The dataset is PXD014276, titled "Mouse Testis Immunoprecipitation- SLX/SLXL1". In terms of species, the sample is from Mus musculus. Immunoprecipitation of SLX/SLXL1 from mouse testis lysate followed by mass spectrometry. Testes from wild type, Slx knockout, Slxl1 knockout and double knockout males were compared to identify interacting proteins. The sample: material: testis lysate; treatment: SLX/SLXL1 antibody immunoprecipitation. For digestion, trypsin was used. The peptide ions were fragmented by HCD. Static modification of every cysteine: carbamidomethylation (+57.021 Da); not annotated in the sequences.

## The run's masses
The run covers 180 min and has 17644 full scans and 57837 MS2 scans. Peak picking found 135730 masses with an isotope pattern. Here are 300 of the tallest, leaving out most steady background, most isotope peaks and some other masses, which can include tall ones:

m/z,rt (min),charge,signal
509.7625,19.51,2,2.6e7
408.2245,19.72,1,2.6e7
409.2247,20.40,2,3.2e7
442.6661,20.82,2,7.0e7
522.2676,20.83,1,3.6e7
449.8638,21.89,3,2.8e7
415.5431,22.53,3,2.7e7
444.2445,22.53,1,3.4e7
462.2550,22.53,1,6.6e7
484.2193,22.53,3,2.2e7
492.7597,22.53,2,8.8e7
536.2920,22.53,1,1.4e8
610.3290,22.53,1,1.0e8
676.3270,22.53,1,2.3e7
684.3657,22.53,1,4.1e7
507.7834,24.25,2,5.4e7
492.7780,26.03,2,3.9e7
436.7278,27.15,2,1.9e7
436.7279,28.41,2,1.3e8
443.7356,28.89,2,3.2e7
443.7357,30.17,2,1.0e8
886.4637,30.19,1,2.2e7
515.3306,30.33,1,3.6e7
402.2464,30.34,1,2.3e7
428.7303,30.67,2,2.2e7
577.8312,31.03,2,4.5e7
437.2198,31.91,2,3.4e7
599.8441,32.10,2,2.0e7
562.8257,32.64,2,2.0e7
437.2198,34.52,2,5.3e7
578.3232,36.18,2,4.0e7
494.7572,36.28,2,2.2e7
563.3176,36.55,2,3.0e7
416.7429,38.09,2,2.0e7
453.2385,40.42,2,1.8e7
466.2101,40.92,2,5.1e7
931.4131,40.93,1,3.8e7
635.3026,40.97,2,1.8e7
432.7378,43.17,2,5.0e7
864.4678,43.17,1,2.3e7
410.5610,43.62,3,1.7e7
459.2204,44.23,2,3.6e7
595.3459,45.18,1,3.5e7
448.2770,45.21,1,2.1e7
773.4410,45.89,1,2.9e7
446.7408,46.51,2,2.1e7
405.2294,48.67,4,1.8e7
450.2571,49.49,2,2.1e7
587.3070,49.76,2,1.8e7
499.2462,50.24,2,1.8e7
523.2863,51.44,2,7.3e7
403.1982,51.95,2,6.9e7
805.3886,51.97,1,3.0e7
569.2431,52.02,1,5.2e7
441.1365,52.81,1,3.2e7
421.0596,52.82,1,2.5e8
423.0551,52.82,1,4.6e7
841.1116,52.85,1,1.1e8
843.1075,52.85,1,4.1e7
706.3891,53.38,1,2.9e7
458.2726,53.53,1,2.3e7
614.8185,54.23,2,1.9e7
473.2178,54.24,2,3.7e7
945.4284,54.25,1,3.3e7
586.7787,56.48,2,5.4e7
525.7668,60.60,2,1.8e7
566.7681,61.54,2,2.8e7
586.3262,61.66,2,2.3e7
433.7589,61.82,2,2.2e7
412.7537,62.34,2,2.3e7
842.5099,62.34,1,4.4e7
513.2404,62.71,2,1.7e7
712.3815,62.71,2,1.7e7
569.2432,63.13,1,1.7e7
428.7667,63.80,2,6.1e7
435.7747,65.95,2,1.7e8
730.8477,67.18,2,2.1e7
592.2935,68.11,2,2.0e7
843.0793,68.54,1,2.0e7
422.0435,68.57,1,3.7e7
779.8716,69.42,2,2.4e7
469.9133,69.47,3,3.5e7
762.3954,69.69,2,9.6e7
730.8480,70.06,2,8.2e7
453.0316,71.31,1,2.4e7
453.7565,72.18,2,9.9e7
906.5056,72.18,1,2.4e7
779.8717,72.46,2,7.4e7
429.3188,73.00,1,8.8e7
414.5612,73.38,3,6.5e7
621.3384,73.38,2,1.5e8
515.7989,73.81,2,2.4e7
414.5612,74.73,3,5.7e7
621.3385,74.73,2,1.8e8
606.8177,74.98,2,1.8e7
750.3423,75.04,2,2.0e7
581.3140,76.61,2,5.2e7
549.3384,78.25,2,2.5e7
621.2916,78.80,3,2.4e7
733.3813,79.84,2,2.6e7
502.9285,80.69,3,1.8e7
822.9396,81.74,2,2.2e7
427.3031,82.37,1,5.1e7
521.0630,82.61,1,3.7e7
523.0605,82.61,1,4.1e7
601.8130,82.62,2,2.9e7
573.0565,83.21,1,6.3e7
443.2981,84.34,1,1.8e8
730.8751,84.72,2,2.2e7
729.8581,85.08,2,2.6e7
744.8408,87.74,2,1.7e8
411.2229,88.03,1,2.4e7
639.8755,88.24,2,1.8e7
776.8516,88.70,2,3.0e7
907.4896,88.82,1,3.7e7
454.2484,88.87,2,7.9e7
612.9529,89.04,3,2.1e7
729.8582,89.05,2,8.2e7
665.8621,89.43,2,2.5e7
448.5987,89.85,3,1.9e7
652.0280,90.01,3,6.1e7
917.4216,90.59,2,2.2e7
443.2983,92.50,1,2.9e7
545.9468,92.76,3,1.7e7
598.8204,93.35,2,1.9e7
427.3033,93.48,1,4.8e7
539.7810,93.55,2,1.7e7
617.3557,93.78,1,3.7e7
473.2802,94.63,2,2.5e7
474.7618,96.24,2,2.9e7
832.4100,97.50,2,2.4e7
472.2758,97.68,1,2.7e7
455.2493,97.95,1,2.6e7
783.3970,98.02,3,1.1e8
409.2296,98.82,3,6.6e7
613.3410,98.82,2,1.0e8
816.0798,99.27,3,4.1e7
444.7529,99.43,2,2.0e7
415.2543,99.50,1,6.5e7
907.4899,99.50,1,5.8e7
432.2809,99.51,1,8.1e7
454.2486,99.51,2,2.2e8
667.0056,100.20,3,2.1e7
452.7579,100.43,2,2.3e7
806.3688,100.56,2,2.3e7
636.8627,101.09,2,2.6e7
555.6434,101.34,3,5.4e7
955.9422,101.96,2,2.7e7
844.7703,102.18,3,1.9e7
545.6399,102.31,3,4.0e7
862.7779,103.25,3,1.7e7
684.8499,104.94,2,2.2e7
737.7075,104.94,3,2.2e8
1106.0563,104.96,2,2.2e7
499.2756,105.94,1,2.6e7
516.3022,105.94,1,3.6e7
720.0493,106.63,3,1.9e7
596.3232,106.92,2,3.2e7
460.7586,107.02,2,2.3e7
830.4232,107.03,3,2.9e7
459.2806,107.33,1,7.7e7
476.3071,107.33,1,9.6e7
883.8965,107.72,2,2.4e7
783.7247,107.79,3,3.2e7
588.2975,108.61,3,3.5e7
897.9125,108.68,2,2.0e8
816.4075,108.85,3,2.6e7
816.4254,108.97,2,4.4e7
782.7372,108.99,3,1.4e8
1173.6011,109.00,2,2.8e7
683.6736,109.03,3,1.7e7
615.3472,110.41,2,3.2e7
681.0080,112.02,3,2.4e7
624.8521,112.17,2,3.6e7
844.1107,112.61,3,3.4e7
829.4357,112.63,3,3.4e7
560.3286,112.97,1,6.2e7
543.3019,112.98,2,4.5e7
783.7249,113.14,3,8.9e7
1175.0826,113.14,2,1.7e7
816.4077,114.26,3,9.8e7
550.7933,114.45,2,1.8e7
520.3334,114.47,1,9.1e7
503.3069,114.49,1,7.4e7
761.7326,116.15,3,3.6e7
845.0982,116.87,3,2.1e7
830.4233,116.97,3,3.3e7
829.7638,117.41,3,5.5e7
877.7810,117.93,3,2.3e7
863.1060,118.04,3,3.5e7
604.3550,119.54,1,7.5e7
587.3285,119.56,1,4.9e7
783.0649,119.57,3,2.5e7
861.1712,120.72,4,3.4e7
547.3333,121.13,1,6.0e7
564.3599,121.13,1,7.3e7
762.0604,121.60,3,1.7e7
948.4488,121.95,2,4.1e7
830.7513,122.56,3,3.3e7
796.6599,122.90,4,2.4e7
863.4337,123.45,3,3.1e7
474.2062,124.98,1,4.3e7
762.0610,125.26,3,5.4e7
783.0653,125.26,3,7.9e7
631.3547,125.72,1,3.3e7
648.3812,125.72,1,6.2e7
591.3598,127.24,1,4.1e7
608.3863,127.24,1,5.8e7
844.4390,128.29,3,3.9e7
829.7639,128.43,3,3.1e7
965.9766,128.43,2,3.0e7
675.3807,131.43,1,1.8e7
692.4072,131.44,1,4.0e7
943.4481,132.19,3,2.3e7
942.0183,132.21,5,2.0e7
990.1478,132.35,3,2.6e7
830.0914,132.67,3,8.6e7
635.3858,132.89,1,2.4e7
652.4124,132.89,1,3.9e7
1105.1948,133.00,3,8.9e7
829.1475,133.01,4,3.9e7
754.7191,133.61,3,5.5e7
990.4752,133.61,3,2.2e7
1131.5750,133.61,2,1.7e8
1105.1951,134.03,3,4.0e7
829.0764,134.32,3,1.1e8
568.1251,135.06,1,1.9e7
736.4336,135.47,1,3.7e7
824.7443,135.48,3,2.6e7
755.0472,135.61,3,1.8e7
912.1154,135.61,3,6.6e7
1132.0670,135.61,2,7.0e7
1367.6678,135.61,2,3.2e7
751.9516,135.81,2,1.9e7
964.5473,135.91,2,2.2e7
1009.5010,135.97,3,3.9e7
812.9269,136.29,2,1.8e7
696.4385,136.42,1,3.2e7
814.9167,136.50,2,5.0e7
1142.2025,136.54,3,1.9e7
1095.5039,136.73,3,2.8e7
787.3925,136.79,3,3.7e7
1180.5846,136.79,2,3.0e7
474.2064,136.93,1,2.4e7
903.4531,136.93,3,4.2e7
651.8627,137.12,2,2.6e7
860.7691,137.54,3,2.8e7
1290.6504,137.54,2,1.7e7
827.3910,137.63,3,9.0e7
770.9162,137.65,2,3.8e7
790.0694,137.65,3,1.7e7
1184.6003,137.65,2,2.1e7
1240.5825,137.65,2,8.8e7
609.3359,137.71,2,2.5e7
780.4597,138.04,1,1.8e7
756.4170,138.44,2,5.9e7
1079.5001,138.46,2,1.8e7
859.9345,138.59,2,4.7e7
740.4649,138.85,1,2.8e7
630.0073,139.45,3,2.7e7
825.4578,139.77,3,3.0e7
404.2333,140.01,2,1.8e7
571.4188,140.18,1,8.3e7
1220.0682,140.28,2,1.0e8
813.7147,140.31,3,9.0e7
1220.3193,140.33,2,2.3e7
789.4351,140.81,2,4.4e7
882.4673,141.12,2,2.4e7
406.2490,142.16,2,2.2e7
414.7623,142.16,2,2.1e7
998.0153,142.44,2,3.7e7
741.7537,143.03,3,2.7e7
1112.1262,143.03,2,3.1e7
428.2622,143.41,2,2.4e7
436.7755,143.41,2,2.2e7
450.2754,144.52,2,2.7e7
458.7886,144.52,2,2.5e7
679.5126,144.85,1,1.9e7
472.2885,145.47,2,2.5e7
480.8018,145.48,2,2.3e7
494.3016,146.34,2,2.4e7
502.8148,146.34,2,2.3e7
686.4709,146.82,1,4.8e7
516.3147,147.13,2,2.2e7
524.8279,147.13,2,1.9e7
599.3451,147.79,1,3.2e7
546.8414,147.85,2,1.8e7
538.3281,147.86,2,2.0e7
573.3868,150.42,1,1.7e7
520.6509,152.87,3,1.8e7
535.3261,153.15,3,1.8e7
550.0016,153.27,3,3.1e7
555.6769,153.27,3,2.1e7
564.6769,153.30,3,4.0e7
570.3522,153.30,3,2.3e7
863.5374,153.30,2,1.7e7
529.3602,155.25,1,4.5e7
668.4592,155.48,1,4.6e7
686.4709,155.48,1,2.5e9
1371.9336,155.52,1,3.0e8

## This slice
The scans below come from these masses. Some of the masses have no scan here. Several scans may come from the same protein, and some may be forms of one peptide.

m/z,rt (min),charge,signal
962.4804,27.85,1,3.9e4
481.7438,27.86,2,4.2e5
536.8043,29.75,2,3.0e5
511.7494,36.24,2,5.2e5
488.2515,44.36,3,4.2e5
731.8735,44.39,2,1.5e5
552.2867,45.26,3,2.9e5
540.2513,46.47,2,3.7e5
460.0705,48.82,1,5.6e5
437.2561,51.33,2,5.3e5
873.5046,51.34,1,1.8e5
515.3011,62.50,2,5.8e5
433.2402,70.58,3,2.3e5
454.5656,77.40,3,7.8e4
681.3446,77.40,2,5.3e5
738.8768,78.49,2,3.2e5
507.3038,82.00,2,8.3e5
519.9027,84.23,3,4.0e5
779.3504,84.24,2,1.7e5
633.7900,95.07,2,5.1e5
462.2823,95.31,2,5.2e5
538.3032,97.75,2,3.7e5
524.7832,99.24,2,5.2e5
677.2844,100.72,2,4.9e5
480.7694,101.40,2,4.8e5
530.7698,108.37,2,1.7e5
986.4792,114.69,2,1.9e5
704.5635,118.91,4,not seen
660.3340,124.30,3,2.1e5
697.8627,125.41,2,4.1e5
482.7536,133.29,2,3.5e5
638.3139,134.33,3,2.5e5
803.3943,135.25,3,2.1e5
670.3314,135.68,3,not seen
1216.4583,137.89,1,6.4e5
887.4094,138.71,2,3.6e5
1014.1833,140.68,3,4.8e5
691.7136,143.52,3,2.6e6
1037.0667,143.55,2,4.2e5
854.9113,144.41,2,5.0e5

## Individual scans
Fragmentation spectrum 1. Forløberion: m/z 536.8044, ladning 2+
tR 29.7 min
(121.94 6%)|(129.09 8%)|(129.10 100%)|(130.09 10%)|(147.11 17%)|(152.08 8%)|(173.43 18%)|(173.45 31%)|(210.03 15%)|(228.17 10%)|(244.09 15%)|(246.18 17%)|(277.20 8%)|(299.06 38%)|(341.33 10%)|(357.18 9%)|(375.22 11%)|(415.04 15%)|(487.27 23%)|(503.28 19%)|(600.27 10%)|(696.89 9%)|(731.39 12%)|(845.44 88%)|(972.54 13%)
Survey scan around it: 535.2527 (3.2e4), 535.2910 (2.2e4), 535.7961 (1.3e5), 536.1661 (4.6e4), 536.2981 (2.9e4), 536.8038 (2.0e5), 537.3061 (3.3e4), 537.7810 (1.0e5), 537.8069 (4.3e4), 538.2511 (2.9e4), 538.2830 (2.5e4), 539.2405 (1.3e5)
Interpretation: VKNEVQEVK (0.99)
Protein: Dynein axonemal heavy chain 8 (Dnah8, Q91XQ0)
Ion assignments: 129.10 y1-H2O, 130.09 y1-NH3, 147.11 y1, 228.17 b2, 246.18 y2, 357.18 EVQ internal, 375.22 y3, 487.27 y8(2+), 503.28 y4, 731.39 y6, 845.44 y7

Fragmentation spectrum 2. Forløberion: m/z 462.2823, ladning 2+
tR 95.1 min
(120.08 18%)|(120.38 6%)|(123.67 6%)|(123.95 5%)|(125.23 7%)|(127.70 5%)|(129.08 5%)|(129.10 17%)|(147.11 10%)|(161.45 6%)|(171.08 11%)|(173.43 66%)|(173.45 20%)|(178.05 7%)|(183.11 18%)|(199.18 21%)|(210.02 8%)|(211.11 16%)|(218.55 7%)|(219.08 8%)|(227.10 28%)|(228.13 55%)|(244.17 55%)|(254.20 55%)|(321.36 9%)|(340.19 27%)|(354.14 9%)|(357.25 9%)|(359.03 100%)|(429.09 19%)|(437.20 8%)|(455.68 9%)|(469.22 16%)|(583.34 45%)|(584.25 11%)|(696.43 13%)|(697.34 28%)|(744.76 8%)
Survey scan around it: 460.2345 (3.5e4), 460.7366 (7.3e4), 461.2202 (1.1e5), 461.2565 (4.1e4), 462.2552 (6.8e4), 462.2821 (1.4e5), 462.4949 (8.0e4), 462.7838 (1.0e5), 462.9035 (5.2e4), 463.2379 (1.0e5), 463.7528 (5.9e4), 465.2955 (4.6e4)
Interpretation: LNLPEIPK (0.99)
Protein: Dynein axonemal heavy chain 8 (Dnah8, Q91XQ0)
Ion assignments: 129.10 y1-H2O, 147.11 y1, 211.11 b2-NH3, 228.13 b2, 244.17 y2, 340.19 LPE internal, 357.25 y3, 583.34 y5, 696.43 y6

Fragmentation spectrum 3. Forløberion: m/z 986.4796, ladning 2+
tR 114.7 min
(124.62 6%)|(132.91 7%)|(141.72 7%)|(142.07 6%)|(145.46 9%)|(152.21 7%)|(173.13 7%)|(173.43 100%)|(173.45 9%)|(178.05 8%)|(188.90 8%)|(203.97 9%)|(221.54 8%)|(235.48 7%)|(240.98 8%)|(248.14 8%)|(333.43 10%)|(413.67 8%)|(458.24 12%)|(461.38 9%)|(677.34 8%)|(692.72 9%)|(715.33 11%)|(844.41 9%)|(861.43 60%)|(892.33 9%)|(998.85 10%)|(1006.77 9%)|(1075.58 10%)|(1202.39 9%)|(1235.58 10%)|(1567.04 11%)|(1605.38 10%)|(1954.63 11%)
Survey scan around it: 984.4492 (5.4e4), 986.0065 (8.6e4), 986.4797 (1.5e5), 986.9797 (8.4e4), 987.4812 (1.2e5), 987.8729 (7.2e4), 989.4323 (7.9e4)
Interpretation: QFTVFNCTLPSNTSIDK (0.90)
Protein: Dynein axonemal heavy chain 8 (Dnah8, Q91XQ0)
Ion assignments: 248.14 a2, 458.24 b4-H2O, 677.34 y6, 844.41 y8-NH3, 861.43 y8, 1075.58 y10, 1235.58 y11

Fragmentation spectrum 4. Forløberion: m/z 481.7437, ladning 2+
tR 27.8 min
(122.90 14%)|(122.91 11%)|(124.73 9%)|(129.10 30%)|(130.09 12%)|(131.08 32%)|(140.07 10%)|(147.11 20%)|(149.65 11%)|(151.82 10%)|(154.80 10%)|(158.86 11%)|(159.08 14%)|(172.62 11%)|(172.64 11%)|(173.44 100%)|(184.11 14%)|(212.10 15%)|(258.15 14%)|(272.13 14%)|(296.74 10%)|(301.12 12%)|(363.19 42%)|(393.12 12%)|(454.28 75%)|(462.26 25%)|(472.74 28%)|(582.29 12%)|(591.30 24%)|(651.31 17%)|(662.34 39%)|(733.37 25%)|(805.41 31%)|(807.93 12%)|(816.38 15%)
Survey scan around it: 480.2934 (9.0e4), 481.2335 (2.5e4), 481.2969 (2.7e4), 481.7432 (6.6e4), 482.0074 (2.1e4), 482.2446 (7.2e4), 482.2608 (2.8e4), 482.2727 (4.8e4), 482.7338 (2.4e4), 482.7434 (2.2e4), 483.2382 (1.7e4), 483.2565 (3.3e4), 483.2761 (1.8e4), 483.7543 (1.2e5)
Interpretation: QTAAEVSEK (0.99)
Protein: Dynein axonemal heavy chain 8 (Dnah8, Q91XQ0)
Ion assignments: 129.10 y1-H2O, 130.09 y1-NH3, 147.11 y1, 212.10 b2-H2O, 258.15 y2-H2O, 363.19 y3, 462.26 y4, 472.74 parent-H2O(2+), 582.29 b6-H2O, 591.30 y5, 662.34 y6, 733.37 y7, 816.38 b8

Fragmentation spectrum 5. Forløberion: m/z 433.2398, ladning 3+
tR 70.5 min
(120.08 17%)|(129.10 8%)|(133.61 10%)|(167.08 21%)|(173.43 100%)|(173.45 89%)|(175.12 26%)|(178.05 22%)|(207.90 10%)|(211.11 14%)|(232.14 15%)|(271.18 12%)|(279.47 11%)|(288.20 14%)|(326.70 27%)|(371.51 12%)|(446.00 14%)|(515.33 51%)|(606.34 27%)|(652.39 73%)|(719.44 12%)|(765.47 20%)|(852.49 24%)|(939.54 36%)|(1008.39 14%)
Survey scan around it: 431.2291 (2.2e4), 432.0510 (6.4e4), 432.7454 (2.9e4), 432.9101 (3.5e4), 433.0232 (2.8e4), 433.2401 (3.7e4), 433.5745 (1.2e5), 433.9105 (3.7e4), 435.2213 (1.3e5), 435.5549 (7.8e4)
Interpretation: VQMSSLHNIIR (0.99)
Protein: Dynein axonemal heavy chain 8 (Dnah8, Q91XQ0)
Ion assignments: 175.12 y1, 211.11 b2-NH3, 271.18 y2-NH3, 288.20 y2, 326.70 y5(2+), 515.33 y4, 652.39 y5, 765.47 y6, 852.49 y7, 939.54 y8

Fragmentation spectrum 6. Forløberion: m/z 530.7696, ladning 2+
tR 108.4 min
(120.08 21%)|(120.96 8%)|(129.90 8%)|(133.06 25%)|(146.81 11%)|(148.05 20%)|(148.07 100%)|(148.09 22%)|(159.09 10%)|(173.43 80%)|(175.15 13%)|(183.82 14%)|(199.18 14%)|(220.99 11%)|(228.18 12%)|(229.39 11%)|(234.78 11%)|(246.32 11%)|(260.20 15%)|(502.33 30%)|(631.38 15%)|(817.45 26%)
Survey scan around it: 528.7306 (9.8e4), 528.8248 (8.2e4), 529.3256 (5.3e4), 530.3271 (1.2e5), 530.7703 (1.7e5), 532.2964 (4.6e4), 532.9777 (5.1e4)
Interpretation: DQWELELK (0.90)
Protein: Dynein axonemal heavy chain 8 (Dnah8, Q91XQ0)
Ion assignments: 159.09 imm(W), 260.20 y2, 502.33 y4, 817.45 y6

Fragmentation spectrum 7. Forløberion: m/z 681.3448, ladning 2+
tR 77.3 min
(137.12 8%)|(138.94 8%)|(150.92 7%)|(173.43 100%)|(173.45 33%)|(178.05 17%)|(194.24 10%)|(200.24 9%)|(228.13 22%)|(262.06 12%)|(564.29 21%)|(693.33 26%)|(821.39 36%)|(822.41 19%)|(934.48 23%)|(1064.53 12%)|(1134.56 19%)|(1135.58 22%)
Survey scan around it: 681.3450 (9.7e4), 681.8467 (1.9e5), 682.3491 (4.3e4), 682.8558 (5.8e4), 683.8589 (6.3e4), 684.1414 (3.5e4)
Interpretation: INAELQEFQNR (0.99)
Protein: Dynein axonemal heavy chain 8 (Dnah8, Q91XQ0)
Ion assignments: 228.13 b2, 564.29 y4, 693.33 y5, 821.39 y6, 934.48 y7, 1134.56 y9

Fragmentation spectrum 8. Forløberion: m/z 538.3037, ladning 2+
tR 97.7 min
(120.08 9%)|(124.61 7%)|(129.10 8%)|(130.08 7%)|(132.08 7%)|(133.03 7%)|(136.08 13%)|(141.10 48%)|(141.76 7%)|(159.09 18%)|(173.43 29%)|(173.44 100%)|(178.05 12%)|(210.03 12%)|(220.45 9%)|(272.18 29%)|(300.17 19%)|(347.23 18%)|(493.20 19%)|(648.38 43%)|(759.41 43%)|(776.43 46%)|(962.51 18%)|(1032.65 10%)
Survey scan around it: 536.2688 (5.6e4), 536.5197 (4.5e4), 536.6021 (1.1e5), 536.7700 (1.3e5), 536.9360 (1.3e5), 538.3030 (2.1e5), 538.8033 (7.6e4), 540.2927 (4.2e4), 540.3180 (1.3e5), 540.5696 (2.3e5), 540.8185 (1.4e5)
Interpretation: IWQGMLTVK (0.99)
Protein: Dynein axonemal heavy chain 8 (Dnah8, Q91XQ0)
Ion assignments: 129.10 y1-H2O, 130.08 y1-NH3, 159.09 imm(W), 272.18 a2, 300.17 b2, 347.23 y3, 648.38 y6, 759.41 y7-NH3, 776.43 y7, 962.51 y8

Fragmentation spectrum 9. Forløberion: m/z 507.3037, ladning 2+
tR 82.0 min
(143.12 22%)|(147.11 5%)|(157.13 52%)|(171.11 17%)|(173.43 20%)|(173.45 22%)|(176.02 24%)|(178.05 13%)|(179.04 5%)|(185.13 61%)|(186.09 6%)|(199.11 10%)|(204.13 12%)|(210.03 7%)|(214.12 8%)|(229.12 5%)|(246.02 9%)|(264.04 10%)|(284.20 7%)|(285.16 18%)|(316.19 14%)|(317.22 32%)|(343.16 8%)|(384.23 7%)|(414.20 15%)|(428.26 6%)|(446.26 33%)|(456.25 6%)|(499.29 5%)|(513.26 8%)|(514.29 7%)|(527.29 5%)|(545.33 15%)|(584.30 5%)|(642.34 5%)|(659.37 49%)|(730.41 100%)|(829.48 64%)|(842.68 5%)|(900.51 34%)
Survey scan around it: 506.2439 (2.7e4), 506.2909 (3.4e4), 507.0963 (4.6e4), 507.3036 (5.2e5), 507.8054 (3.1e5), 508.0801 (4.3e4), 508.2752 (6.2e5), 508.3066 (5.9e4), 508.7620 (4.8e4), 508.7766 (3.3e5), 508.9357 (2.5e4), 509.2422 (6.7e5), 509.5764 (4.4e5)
Interpretation: LAVANVELGK (0.99)
Protein: Dynein axonemal heavy chain 8 (Dnah8, Q91XQ0)
Ion assignments: 143.12 AV-CO internal, 147.11 y1, 157.13 a2, 171.11 AV internal, 185.13 b2, 186.09 AN internal, 204.13 y2, 214.12 NV internal, 229.12 VE internal, 284.20 b3, 285.16 VAN internal, 317.22 y3, 343.16 NVE internal, 384.23 VANV internal, 414.20 ANVE internal, 446.26 y4, 456.25 NVEL internal, 545.33 y5, 642.34 y6-NH3, 659.37 y6, 730.41 y7, 829.48 y8, 900.51 y9

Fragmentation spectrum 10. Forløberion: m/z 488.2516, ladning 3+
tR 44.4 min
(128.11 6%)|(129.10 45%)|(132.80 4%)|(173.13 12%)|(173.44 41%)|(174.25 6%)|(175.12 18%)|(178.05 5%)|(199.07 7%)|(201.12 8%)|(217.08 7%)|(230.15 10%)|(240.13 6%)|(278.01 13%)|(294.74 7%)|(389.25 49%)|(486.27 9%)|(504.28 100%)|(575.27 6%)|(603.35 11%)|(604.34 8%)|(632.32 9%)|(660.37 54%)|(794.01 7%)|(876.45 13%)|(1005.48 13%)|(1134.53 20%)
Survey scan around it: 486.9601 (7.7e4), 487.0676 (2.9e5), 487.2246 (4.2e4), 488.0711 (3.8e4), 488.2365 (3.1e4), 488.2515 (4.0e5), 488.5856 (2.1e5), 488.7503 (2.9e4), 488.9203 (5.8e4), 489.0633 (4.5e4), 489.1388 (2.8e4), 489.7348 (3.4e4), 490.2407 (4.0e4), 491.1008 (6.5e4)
Interpretation: VTKEESEGVDTLR (0.99)
Protein: Dynein axonemal heavy chain 8 (Dnah8, Q91XQ0)
Ion assignments: 173.13 a2, 175.12 y1, 199.07 ES-H2O internal, 201.12 b2, 217.08 ES internal, 230.15 TK internal, 389.25 y3, 486.27 y4-H2O, 504.28 y4, 603.35 y5, 660.37 y6, 876.45 y8, 1005.48 y9, 1134.53 y10

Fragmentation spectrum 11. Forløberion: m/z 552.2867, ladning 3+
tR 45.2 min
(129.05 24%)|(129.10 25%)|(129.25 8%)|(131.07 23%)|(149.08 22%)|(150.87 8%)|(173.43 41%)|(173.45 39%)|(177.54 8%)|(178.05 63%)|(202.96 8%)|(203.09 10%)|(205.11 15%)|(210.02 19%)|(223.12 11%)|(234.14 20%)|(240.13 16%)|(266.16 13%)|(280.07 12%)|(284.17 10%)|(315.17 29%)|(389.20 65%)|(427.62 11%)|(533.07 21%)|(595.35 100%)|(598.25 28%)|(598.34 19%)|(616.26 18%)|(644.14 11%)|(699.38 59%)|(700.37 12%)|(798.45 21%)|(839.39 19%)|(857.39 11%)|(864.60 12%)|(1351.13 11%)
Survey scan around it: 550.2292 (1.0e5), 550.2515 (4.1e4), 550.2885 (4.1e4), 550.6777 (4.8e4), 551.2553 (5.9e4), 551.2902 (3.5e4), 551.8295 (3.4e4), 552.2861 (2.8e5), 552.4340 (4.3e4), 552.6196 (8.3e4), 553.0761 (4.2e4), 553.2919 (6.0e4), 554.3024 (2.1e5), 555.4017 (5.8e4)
Interpretation: EKENDLQVTSLNHK (0.90)
Protein: Dynein axonemal heavy chain 8 (Dnah8, Q91XQ0)
Ion assignments: 129.10 y1-H2O, 240.13 b2-H2O, 266.16 y2-H2O, 284.17 y2, 315.17 SLN internal, 598.25 b5-H2O, 598.34 y5, 616.26 b5, 699.38 y6, 798.45 y7, 839.39 b7-H2O, 857.39 b7

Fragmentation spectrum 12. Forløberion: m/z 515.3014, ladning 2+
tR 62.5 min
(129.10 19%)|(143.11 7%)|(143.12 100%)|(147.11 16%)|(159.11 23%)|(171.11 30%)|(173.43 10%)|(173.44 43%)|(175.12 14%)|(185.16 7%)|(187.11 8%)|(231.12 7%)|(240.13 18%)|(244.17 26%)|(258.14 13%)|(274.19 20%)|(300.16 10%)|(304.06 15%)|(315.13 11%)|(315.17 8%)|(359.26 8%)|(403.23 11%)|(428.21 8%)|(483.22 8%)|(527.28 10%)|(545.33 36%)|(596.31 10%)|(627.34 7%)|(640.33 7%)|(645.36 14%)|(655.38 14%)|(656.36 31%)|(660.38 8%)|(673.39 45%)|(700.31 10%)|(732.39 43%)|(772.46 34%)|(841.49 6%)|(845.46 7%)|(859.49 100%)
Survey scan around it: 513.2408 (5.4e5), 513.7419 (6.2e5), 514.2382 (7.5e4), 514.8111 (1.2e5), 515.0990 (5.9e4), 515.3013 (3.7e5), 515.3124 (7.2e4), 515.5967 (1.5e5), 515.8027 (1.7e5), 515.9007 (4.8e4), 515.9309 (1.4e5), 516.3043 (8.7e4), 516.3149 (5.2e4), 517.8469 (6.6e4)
Interpretation: AVSVQGELVK (0.99)
Protein: Dynein axonemal heavy chain 8 (Dnah8, Q91XQ0)
Ion assignments: 129.10 y1-H2O, 143.12 a2, 147.11 y1, 159.11 VS-CO internal, 171.11 b2, 187.11 VS internal, 240.13 b3-H2O, 258.14 b3, 300.16 GEL internal, 315.13 QGE internal, 315.17 SVQ internal, 359.26 y3, 428.21 QGEL internal, 545.33 y5, 655.38 y6-H2O, 656.36 y6-NH3, 673.39 y6, 772.46 y7, 859.49 y8

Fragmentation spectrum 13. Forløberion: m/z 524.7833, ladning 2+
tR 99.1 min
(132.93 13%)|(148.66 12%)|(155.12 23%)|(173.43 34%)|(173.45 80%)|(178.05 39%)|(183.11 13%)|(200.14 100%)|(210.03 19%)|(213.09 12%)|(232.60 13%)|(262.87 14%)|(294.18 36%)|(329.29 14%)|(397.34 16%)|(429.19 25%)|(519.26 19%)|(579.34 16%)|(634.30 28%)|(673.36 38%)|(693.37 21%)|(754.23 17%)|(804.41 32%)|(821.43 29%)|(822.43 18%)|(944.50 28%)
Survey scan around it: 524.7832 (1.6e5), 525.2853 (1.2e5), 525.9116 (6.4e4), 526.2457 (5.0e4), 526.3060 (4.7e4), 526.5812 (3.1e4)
Interpretation: NIQNWVFK (0.90)
Protein: Dynein axonemal heavy chain 8 (Dnah8, Q91XQ0)
Ion assignments: 200.14 a2, 294.18 y2, 429.19 QNW internal, 693.37 y5, 804.41 y6-NH3, 821.43 y6

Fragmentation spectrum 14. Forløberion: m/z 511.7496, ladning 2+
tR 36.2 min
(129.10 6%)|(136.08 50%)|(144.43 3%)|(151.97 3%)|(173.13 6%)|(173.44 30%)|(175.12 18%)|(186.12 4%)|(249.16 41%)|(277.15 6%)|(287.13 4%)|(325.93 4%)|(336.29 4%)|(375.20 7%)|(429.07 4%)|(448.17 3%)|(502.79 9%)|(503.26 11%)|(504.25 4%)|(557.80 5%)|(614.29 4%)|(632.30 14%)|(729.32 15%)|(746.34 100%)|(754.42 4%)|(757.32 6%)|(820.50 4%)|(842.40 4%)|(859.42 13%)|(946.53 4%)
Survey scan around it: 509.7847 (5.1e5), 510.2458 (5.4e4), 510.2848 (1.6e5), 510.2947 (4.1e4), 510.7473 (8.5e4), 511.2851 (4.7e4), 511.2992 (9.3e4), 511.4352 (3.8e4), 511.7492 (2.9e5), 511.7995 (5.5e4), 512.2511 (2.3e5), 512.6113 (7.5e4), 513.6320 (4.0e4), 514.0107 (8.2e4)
Interpretation: YINEQAER (0.99)
Protein: Dynein axonemal heavy chain 8 (Dnah8, Q91XQ0)
Ion assignments: 136.08 imm(Y), 175.12 y1, 249.16 a2, 277.15 b2, 287.13 y2-NH3, 375.20 y3, 503.26 y4, 614.29 y5-H2O, 632.30 y5, 729.32 y6-NH3, 746.34 y6, 842.40 y7-NH3, 859.42 y7

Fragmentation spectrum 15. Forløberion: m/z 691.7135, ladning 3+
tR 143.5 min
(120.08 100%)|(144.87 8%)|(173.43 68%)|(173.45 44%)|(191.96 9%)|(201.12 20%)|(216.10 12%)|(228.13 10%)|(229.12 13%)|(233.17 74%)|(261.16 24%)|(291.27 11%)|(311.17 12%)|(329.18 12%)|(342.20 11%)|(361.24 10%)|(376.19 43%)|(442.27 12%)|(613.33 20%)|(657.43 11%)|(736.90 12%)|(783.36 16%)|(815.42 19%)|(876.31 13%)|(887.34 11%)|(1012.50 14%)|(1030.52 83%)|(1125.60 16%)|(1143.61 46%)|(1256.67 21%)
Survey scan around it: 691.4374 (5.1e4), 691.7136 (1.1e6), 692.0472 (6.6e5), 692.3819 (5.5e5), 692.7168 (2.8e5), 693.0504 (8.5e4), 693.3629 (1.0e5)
Interpretation: FLDILNTLISQTTHDLTK (0.90)
Protein: Dynein axonemal heavy chain 8 (Dnah8, Q91XQ0)
Ion assignments: 120.08 imm(F), 201.12 IS internal, 216.10 NT internal, 228.13 LN internal, 229.12 LD internal, 233.17 a2, 261.16 b2, 311.17 LNT-H2O internal, 329.18 LNT internal, 342.20 LDI internal, 361.24 y3, 376.19 b3, 442.27 ILNT internal, 613.33 y5, 815.42 y7, 1012.50 y9-H2O, 1030.52 y9, 1125.60 y10-H2O, 1143.61 y10, 1256.67 y11

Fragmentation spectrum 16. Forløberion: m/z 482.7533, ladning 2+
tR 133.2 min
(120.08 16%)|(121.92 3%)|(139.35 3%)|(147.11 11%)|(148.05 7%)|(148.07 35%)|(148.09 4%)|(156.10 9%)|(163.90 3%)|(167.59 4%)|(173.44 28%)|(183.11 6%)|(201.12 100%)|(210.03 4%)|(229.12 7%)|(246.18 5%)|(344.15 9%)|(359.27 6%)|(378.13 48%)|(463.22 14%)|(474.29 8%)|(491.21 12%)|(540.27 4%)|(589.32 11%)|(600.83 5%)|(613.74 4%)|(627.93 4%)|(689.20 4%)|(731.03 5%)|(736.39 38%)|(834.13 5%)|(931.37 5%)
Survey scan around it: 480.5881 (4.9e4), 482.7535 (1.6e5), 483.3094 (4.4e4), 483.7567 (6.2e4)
Interpretation: DIFDDLVK (0.99)
Protein: Dynein axonemal heavy chain 8 (Dnah8, Q91XQ0)
Ion assignments: 120.08 imm(F), 147.11 y1, 201.12 a2, 229.12 b2, 246.18 y2, 344.15 DDL internal, 359.27 y3, 378.13 FDD internal, 463.22 a4, 474.29 y4, 491.21 b4, 589.32 y5, 736.39 y6

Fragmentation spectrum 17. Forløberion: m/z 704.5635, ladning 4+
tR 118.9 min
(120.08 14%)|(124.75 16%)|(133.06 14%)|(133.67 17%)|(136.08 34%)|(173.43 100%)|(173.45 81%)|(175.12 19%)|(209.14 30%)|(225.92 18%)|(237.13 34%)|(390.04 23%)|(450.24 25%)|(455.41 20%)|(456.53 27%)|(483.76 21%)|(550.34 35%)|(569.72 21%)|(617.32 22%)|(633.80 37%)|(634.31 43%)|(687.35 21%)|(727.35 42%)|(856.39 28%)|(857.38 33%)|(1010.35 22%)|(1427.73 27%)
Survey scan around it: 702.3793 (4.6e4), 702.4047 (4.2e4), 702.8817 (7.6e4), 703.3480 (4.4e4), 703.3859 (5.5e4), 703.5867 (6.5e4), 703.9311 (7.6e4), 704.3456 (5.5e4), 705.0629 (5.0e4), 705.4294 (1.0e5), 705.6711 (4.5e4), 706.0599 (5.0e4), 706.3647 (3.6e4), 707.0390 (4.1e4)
Interpretation: HVVETMGLFHDMVSESCENYFQR (0.90)
Protein: Dynein axonemal heavy chain 8 (Dnah8, Q91XQ0)
Ion assignments: 120.08 imm(F), 136.08 imm(Y), 175.12 y1, 209.14 a2, 237.13 b2, 450.24 y3, 633.80 b11(2+), 634.31 b11(2+) iso1, 727.35 y5, 856.39 y6

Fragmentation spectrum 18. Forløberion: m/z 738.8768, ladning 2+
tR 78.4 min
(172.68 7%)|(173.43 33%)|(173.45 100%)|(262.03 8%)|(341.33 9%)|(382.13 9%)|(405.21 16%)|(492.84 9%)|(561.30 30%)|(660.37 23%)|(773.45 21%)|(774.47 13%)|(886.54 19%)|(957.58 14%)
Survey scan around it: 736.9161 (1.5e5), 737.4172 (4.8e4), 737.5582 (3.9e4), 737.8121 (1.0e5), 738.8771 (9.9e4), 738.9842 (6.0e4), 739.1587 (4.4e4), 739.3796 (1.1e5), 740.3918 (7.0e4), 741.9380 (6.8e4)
Interpretation: TSCGNALLVGVGGSGK (0.90)
Protein: Dynein axonemal heavy chain 8 (Dnah8, Q91XQ0)
Ion assignments: 405.21 y5, 561.30 y7, 660.37 y8, 773.45 y9, 886.54 y10, 957.58 y11

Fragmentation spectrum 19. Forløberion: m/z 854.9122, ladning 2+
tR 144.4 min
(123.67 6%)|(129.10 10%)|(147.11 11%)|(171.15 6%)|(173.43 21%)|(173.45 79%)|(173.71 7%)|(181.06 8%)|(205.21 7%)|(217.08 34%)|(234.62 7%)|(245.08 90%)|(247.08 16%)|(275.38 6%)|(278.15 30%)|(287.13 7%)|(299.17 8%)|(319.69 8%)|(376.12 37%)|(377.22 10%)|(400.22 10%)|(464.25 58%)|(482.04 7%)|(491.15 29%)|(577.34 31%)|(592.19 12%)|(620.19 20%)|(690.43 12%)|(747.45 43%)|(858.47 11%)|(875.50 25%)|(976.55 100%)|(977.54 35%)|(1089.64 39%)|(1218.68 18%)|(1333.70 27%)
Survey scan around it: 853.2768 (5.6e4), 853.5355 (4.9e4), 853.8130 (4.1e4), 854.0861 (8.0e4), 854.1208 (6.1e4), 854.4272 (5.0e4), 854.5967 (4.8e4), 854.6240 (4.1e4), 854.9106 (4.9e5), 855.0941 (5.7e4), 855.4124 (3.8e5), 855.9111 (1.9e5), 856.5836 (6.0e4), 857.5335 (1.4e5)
Interpretation: DEMDEITQGLISVMK (0.99)
Protein: Dynein axonemal heavy chain 8 (Dnah8, Q91XQ0)
Ion assignments: 129.10 y1-H2O, 147.11 y1, 217.08 a2, 245.08 b2, 247.08 MD internal, 278.15 y2, 287.13 TQG internal, 299.17 QGL internal, 376.12 b3, 377.22 y3, 400.22 ITQG internal, 464.25 y4, 491.15 b4, 577.34 y5, 592.19 a5, 620.19 b5, 690.43 y6, 747.45 y7, 858.47 y8-NH3, 875.50 y8, 976.55 y9, 1089.64 y10, 1218.68 y11, 1333.70 y12

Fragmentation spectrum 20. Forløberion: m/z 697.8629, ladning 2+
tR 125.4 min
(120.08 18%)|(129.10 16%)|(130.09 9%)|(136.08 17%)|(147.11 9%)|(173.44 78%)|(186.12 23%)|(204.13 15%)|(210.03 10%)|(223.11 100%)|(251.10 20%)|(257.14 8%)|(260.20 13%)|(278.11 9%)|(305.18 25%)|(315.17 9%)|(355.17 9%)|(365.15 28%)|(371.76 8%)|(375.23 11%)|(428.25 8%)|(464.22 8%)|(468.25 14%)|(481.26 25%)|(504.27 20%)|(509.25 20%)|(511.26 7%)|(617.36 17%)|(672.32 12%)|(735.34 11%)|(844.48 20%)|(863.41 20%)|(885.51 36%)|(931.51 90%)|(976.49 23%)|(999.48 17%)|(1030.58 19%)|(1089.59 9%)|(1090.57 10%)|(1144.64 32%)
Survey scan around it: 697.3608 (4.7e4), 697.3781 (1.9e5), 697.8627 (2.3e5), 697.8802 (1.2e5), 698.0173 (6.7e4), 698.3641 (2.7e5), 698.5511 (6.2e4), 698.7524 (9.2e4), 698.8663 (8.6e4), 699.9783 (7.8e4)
Interpretation: SYNVSNLIEDLK (0.99)
Protein: Dynein axonemal heavy chain 8 (Dnah8, Q91XQ0)
Ion assignments: 129.10 y1-H2O, 130.09 y1-NH3, 136.08 imm(Y), 147.11 y1, 223.11 a2, 251.10 b2, 260.20 y2, 278.11 YN internal, 315.17 SNL internal, 365.15 b3, 375.23 y3, 428.25 SNLI internal, 464.22 b4, 504.27 y4, 617.36 y5, 844.48 y7, 931.51 y8, 1030.58 y9, 1144.64 y10

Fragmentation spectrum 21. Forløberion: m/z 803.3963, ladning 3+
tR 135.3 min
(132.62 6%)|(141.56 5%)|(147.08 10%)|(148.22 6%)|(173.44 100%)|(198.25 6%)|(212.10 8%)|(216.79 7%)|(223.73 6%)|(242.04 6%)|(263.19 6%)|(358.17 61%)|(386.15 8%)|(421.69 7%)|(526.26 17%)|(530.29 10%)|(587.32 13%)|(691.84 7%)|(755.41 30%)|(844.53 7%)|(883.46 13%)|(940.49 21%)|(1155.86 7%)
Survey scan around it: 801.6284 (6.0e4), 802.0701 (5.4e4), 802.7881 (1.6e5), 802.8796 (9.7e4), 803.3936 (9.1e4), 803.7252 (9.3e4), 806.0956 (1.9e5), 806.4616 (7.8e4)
Interpretation: CYITLAQALGMNMGGAPAGPAGTGK picked at isotope +1 (0.60)
Protein: Dynein axonemal heavy chain 8 (Dnah8, Q91XQ0), if the peptide is right
Ion assignments: 530.29 y6, 587.32 y7, 755.41 y9, 940.49 y12

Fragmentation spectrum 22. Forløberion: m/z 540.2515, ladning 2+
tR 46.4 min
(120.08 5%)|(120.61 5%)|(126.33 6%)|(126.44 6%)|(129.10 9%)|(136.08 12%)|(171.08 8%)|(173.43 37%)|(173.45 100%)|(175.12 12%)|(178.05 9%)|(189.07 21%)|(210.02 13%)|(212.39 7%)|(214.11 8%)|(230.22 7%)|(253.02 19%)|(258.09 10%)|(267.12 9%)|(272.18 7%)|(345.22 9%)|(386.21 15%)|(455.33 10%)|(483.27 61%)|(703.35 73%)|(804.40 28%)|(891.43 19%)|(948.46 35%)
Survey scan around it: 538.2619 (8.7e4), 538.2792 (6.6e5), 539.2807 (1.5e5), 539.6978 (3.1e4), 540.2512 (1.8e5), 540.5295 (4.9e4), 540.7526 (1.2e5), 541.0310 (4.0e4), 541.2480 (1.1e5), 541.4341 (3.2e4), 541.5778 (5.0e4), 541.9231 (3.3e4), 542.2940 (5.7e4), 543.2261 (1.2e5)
Interpretation: MGSTYGPPGGR (0.99)
Protein: Dynein axonemal heavy chain 8 (Dnah8, Q91XQ0)
Ion assignments: 136.08 imm(Y), 175.12 y1, 189.07 b2, 258.09 b3-H2O, 386.21 y4, 483.27 y5, 703.35 y7, 804.40 y8, 891.43 y9, 948.46 y10

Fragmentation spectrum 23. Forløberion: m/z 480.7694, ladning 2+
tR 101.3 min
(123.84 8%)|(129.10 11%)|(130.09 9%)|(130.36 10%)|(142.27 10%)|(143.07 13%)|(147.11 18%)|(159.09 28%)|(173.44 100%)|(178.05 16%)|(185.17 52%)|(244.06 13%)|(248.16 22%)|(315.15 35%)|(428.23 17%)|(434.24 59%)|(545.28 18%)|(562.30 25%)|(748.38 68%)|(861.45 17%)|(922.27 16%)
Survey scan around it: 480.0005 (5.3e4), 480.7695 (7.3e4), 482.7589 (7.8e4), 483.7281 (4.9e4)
Interpretation: VLWQWTK (0.99)
Protein: Dynein axonemal heavy chain 8 (Dnah8, Q91XQ0)
Ion assignments: 129.10 y1-H2O, 130.09 y1-NH3, 147.11 y1, 159.09 imm(W), 185.17 a2, 248.16 y2, 315.15 WQ internal, 428.23 LWQ internal, 434.24 y3, 545.28 y4-NH3, 562.30 y4, 748.38 y5, 861.45 y6

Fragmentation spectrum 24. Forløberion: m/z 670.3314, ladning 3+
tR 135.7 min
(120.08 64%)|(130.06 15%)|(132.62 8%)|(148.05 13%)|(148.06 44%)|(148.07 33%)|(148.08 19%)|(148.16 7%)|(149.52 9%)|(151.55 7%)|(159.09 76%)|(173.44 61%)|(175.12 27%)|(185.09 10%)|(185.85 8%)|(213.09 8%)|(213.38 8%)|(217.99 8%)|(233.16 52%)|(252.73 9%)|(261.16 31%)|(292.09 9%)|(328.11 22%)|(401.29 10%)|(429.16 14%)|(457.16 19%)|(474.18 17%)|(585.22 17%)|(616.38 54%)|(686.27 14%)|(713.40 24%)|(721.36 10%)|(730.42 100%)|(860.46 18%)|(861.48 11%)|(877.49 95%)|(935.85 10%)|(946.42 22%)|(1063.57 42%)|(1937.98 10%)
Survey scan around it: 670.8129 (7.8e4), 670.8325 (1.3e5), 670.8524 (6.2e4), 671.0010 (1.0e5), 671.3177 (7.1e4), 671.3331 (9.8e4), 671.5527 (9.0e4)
Interpretation: FITPDDEQWFNSQLIR (0.90)
Protein: Dynein axonemal heavy chain 8 (Dnah8, Q91XQ0)
Ion assignments: 120.08 imm(F), 159.09 imm(W), 175.12 y1, 185.09 PD-CO internal, 213.09 PD internal, 233.16 a2, 261.16 b2, 328.11 PDD internal, 401.29 y3, 429.16 TPDD internal, 585.22 PDDEQ internal, 616.38 y5, 713.40 y6-NH3, 730.42 y6, 860.46 y7-NH3, 877.49 y7, 946.42 b8, 1063.57 y8

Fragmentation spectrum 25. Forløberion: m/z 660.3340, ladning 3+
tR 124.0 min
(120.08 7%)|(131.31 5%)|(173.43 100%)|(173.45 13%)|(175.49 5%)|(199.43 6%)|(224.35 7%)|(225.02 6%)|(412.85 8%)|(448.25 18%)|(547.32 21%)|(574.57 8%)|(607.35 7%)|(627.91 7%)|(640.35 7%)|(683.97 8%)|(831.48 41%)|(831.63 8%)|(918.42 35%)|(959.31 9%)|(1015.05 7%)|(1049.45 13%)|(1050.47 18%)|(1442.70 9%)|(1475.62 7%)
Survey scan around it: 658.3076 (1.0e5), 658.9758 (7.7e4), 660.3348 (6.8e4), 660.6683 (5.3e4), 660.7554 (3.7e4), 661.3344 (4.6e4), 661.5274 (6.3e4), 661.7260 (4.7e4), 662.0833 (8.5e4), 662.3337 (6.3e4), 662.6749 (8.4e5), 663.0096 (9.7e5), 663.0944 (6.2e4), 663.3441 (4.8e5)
Interpretation: FRPEICDMVGNLVSVSR (0.90)
Protein: Dynein axonemal heavy chain 8 (Dnah8, Q91XQ0)
Ion assignments: 120.08 imm(F), 448.25 y4, 547.32 y5, 831.48 y8, 918.42 b7, 1049.45 b8

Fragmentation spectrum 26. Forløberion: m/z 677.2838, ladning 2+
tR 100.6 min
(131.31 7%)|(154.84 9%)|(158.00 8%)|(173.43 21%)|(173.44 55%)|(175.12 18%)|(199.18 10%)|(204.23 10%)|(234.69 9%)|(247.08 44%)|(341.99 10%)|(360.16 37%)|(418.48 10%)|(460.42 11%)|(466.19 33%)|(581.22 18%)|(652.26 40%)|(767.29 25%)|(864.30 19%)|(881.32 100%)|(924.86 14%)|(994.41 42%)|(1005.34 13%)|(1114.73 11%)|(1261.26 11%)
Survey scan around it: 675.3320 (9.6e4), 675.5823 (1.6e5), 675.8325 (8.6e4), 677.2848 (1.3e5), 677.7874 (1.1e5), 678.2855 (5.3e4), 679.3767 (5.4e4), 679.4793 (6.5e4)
Interpretation: MDLLNDADMCR (0.99)
Protein: Dynein axonemal heavy chain 8 (Dnah8, Q91XQ0)
Ion assignments: 175.12 y1, 247.08 b2, 360.16 b3, 466.19 y3, 581.22 y4, 652.26 y5, 767.29 y6, 864.30 y7-NH3, 881.32 y7, 994.41 y8

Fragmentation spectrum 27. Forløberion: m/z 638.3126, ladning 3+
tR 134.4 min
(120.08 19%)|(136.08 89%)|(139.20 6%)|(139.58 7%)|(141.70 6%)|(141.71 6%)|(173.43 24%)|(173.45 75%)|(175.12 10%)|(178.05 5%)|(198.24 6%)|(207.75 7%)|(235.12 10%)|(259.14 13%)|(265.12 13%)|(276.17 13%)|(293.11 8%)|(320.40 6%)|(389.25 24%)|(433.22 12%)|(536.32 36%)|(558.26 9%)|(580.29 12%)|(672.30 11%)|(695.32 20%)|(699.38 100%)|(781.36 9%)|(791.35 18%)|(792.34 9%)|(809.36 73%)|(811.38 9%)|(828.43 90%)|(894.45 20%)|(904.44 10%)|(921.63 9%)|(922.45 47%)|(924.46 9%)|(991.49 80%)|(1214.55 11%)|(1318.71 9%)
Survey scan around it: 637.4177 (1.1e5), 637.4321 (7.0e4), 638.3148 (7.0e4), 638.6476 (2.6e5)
Interpretation: HPPTFDNLYEYFITR (0.99)
Protein: Dynein axonemal heavy chain 8 (Dnah8, Q91XQ0)
Ion assignments: 120.08 imm(F), 136.08 imm(Y), 175.12 y1, 235.12 b2, 259.14 y2-NH3, 265.12 YE-CO internal, 276.17 y2, 293.11 YE internal, 389.25 y3, 433.22 b4, 536.32 y4, 558.26 PPTFD internal, 580.29 b5, 672.30 PPTFDN internal, 695.32 b6, 699.38 y5, 781.36 a7, 791.35 b7-H2O, 792.34 b7-NH3, 809.36 b7, 828.43 y6, 904.44 b8-H2O, 922.45 b8, 991.49 y7, 1214.55 b10

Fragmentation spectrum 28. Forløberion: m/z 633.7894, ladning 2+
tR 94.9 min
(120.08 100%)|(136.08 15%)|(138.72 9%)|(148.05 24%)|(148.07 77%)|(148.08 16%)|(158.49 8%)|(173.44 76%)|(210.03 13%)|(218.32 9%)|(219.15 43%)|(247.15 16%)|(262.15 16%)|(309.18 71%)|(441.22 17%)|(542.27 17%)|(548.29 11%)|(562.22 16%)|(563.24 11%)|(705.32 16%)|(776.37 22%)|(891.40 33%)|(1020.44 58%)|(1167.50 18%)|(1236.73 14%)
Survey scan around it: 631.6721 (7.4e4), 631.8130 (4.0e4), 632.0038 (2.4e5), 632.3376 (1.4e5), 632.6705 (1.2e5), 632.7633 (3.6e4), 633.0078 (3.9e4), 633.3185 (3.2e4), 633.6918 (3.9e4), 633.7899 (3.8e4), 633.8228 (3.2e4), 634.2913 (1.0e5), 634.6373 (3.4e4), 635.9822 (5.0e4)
Interpretation: VFEDAYTYMK (0.99)
Protein: Dynein axonemal heavy chain 8 (Dnah8, Q91XQ0)
Ion assignments: 120.08 imm(F), 136.08 imm(Y), 219.15 a2, 247.15 b2, 441.22 y3, 542.27 y4, 705.32 y5, 776.37 y6, 891.40 y7, 1020.44 y8, 1167.50 y9

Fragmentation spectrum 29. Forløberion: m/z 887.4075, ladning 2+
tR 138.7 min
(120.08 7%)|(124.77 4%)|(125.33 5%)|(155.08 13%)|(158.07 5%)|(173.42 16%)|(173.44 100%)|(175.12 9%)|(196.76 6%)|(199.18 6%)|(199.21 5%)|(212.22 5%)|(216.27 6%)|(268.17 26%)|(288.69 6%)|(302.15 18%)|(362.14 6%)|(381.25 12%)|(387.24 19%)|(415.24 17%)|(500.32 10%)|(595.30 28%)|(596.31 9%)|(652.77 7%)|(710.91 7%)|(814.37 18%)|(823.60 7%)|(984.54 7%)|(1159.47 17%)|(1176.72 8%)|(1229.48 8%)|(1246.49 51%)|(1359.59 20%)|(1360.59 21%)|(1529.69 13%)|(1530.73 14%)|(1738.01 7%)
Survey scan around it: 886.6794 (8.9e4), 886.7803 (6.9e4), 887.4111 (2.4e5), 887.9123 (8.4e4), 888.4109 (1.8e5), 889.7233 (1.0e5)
Interpretation: FPGLISGCTMDWFSR (0.99)
Protein: Dynein axonemal heavy chain 8 (Dnah8, Q91XQ0)
Ion assignments: 120.08 imm(F), 175.12 y1, 268.17 PGL internal, 302.15 b3, 381.25 PGLI internal, 387.24 a4, 415.24 b4, 595.30 y4, 1159.47 y9, 1229.48 y10-NH3, 1246.49 y10, 1359.59 y11, 1360.59 y11 iso1, 1529.69 y13

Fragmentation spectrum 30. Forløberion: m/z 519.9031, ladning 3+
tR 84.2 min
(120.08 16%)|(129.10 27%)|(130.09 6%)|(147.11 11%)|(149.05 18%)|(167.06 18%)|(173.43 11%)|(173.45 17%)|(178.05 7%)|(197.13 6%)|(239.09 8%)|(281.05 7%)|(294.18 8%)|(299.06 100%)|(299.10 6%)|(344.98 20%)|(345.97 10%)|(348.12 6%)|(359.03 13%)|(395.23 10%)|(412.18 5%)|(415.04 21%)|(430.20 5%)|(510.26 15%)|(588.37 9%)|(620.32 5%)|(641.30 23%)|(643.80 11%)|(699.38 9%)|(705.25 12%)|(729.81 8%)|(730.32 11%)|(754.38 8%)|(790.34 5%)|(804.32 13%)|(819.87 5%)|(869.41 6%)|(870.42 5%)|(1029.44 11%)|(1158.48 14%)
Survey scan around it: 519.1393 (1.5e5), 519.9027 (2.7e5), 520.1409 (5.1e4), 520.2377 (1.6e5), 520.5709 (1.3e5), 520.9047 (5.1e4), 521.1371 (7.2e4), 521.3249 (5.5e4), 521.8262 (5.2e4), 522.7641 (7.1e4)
Interpretation: VGDKECDIMDTFK (0.99)
Protein: Dynein axonemal heavy chain 8 (Dnah8, Q91XQ0)
Ion assignments: 120.08 imm(F), 129.10 a2, 130.09 y1-NH3, 147.11 y1, 294.18 y2, 348.12 MDT internal, 395.23 y3, 430.20 GDKE internal, 510.26 y4, 641.30 y5, 643.80 y10(2+), 729.81 y12(2+), 730.32 y12(2+) iso1, 754.38 y6, 804.32 b7, 869.41 y7, 1029.44 y8, 1158.48 y9

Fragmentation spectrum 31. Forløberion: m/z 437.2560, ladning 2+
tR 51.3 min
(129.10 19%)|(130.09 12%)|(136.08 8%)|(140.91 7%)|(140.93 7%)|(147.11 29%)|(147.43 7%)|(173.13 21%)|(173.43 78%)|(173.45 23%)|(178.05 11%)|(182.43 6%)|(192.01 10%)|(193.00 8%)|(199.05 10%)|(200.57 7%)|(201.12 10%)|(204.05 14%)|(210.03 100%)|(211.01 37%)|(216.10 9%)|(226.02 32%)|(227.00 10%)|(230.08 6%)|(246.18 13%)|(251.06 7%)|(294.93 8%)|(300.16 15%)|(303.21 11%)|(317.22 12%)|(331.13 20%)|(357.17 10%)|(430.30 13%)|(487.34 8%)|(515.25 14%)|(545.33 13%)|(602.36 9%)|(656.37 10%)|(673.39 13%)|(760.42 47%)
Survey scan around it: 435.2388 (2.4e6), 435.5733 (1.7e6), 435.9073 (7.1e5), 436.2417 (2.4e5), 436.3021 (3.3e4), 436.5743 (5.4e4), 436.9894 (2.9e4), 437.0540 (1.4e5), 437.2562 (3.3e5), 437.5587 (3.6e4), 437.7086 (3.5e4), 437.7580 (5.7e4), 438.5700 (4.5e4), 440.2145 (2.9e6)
Interpretation: LSQDLAVK (0.99)
Protein: Dynein axonemal heavy chain 8 (Dnah8, Q91XQ0)
Ion assignments: 129.10 y1-H2O, 130.09 y1-NH3, 147.11 y1, 173.13 a2, 201.12 b2, 246.18 y2, 300.16 DLA internal, 317.22 y3, 331.13 SQD internal, 357.17 QDL internal, 430.30 y4, 545.33 y5, 673.39 y6, 760.42 y7

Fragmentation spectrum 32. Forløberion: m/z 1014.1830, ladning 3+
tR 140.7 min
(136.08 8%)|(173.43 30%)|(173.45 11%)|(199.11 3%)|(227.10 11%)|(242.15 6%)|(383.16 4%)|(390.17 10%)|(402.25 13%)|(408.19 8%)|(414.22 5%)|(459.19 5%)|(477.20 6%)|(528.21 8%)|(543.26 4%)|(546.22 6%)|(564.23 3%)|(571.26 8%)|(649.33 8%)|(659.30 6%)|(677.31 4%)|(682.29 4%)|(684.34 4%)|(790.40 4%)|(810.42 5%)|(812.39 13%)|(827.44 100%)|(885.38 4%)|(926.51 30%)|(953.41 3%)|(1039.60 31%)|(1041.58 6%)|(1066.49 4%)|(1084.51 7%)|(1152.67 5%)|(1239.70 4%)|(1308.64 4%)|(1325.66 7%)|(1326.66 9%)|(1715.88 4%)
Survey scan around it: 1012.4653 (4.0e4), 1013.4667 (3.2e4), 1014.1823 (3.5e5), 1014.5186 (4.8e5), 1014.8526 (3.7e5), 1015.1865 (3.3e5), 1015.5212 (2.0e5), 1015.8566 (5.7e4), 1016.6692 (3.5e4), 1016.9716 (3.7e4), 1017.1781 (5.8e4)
Interpretation: IQPYFYPTDSIPEYSSILVPNVDNIR (0.90)
Protein: Dynein axonemal heavy chain 8 (Dnah8, Q91XQ0)
Ion assignments: 136.08 imm(Y), 199.11 PT internal, 227.10 PE internal, 242.15 b2, 390.17 PEY internal, 402.25 y3, 408.19 PYF internal, 414.22 y7(2+), 477.20 YPTD internal, 564.23 PEYSS internal, 571.26 PYFY internal, 649.33 b5, 677.31 PEYSSI internal, 810.42 y7-NH3, 812.39 b6, 827.44 y7, 926.51 y8, 1039.60 y9, 1152.67 y10, 1239.70 y11, 1325.66 b11, 1326.66 b11 iso1, 1715.88 y15

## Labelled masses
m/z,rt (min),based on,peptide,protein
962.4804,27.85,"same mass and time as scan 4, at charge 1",QTAAEVSEK,Dnah8
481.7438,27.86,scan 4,QTAAEVSEK,Dnah8
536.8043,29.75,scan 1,VKNEVQEVK,Dnah8
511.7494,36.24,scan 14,YINEQAER,Dnah8
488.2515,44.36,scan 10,VTKEESEGVDTLR,Dnah8
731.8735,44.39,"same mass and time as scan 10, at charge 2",VTKEESEGVDTLR,Dnah8
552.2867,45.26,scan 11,EKENDLQVTSLNHK,Dnah8
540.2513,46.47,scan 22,MGSTYGPPGGR,Dnah8
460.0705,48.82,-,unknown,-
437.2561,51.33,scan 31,LSQDLAVK,Dnah8
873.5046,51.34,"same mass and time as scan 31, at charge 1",LSQDLAVK,Dnah8
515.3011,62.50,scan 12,AVSVQGELVK,Dnah8
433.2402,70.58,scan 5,VQMSSLHNIIR,Dnah8
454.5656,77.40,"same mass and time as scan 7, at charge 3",INAELQEFQNR,Dnah8
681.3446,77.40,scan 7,INAELQEFQNR,Dnah8
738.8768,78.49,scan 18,TSCGNALLVGVGGSGK,Dnah8
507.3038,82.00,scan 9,LAVANVELGK,Dnah8
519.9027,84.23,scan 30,VGDKECDIMDTFK,Dnah8
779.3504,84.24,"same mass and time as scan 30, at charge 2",VGDKECDIMDTFK,Dnah8
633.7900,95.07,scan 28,VFEDAYTYMK,Dnah8
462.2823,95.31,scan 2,LNLPEIPK,Dnah8
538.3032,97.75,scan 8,IWQGMLTVK,Dnah8
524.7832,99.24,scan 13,NIQNWVFK,Dnah8
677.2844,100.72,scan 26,MDLLNDADMCR,Dnah8
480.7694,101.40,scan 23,VLWQWTK,Dnah8
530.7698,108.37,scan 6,DQWELELK,Dnah8
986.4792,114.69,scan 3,QFTVFNCTLPSNTSIDK,Dnah8
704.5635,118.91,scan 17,HVVETMGLFHDMVSESCENYFQR,Dnah8
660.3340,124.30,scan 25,FRPEICDMVGNLVSVSR,Dnah8
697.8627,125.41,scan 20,SYNVSNLIEDLK,Dnah8
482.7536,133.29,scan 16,DIFDDLVK,Dnah8
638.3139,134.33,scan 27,HPPTFDNLYEYFITR,Dnah8
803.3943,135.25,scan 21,CYITLAQALGMNMGGAPAGPAGTGK picked at isotope +1 (uncertain),"Dnah8, if the peptide is right"
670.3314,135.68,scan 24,FITPDDEQWFNSQLIR,Dnah8
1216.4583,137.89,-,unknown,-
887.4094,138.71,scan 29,FPGLISGCTMDWFSR,Dnah8
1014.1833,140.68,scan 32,IQPYFYPTDSIPEYSSILVPNVDNIR,Dnah8
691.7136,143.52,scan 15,FLDILNTLISQTTHDLTK,Dnah8
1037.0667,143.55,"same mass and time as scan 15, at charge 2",FLDILNTLISQTTHDLTK,Dnah8
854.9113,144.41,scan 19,DEMDEITQGLISVMK,Dnah8

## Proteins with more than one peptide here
- Scans 1, 2, 3, 4, 5, 6, 7, 8, 9, 10, 11, 12, 13, 14, 15, 16, 17, 18, 19, 20, 22, 23, 24, 25, 26, 27, 28, 29, 30, 31 and 32: 31 peptides of Dynein axonemal heavy chain 8 (Dnah8, Q91XQ0). These scans cover residues 1398-1410, 1420-1429, 1549-1559, 1714-1721, 1902-1912, 1970-1987, 2005-2012, 2538-2547, 2622-2629, 2653-2678, 2747-2757, 2830-2846, 2862-2885, 2907-2915, 2941-2956, 3052-3067, 3090-3101, 3148-3162, 3168-3182, 3207-3221, 3249-3271, 3300-3307, 3325-3332, 3360-3368, 3542-3551, 3578-3588, 3650-3657, 3724-3737, 3785-3797 and 3896-3904 of its 4731 residues. Scan 21 may belong here too.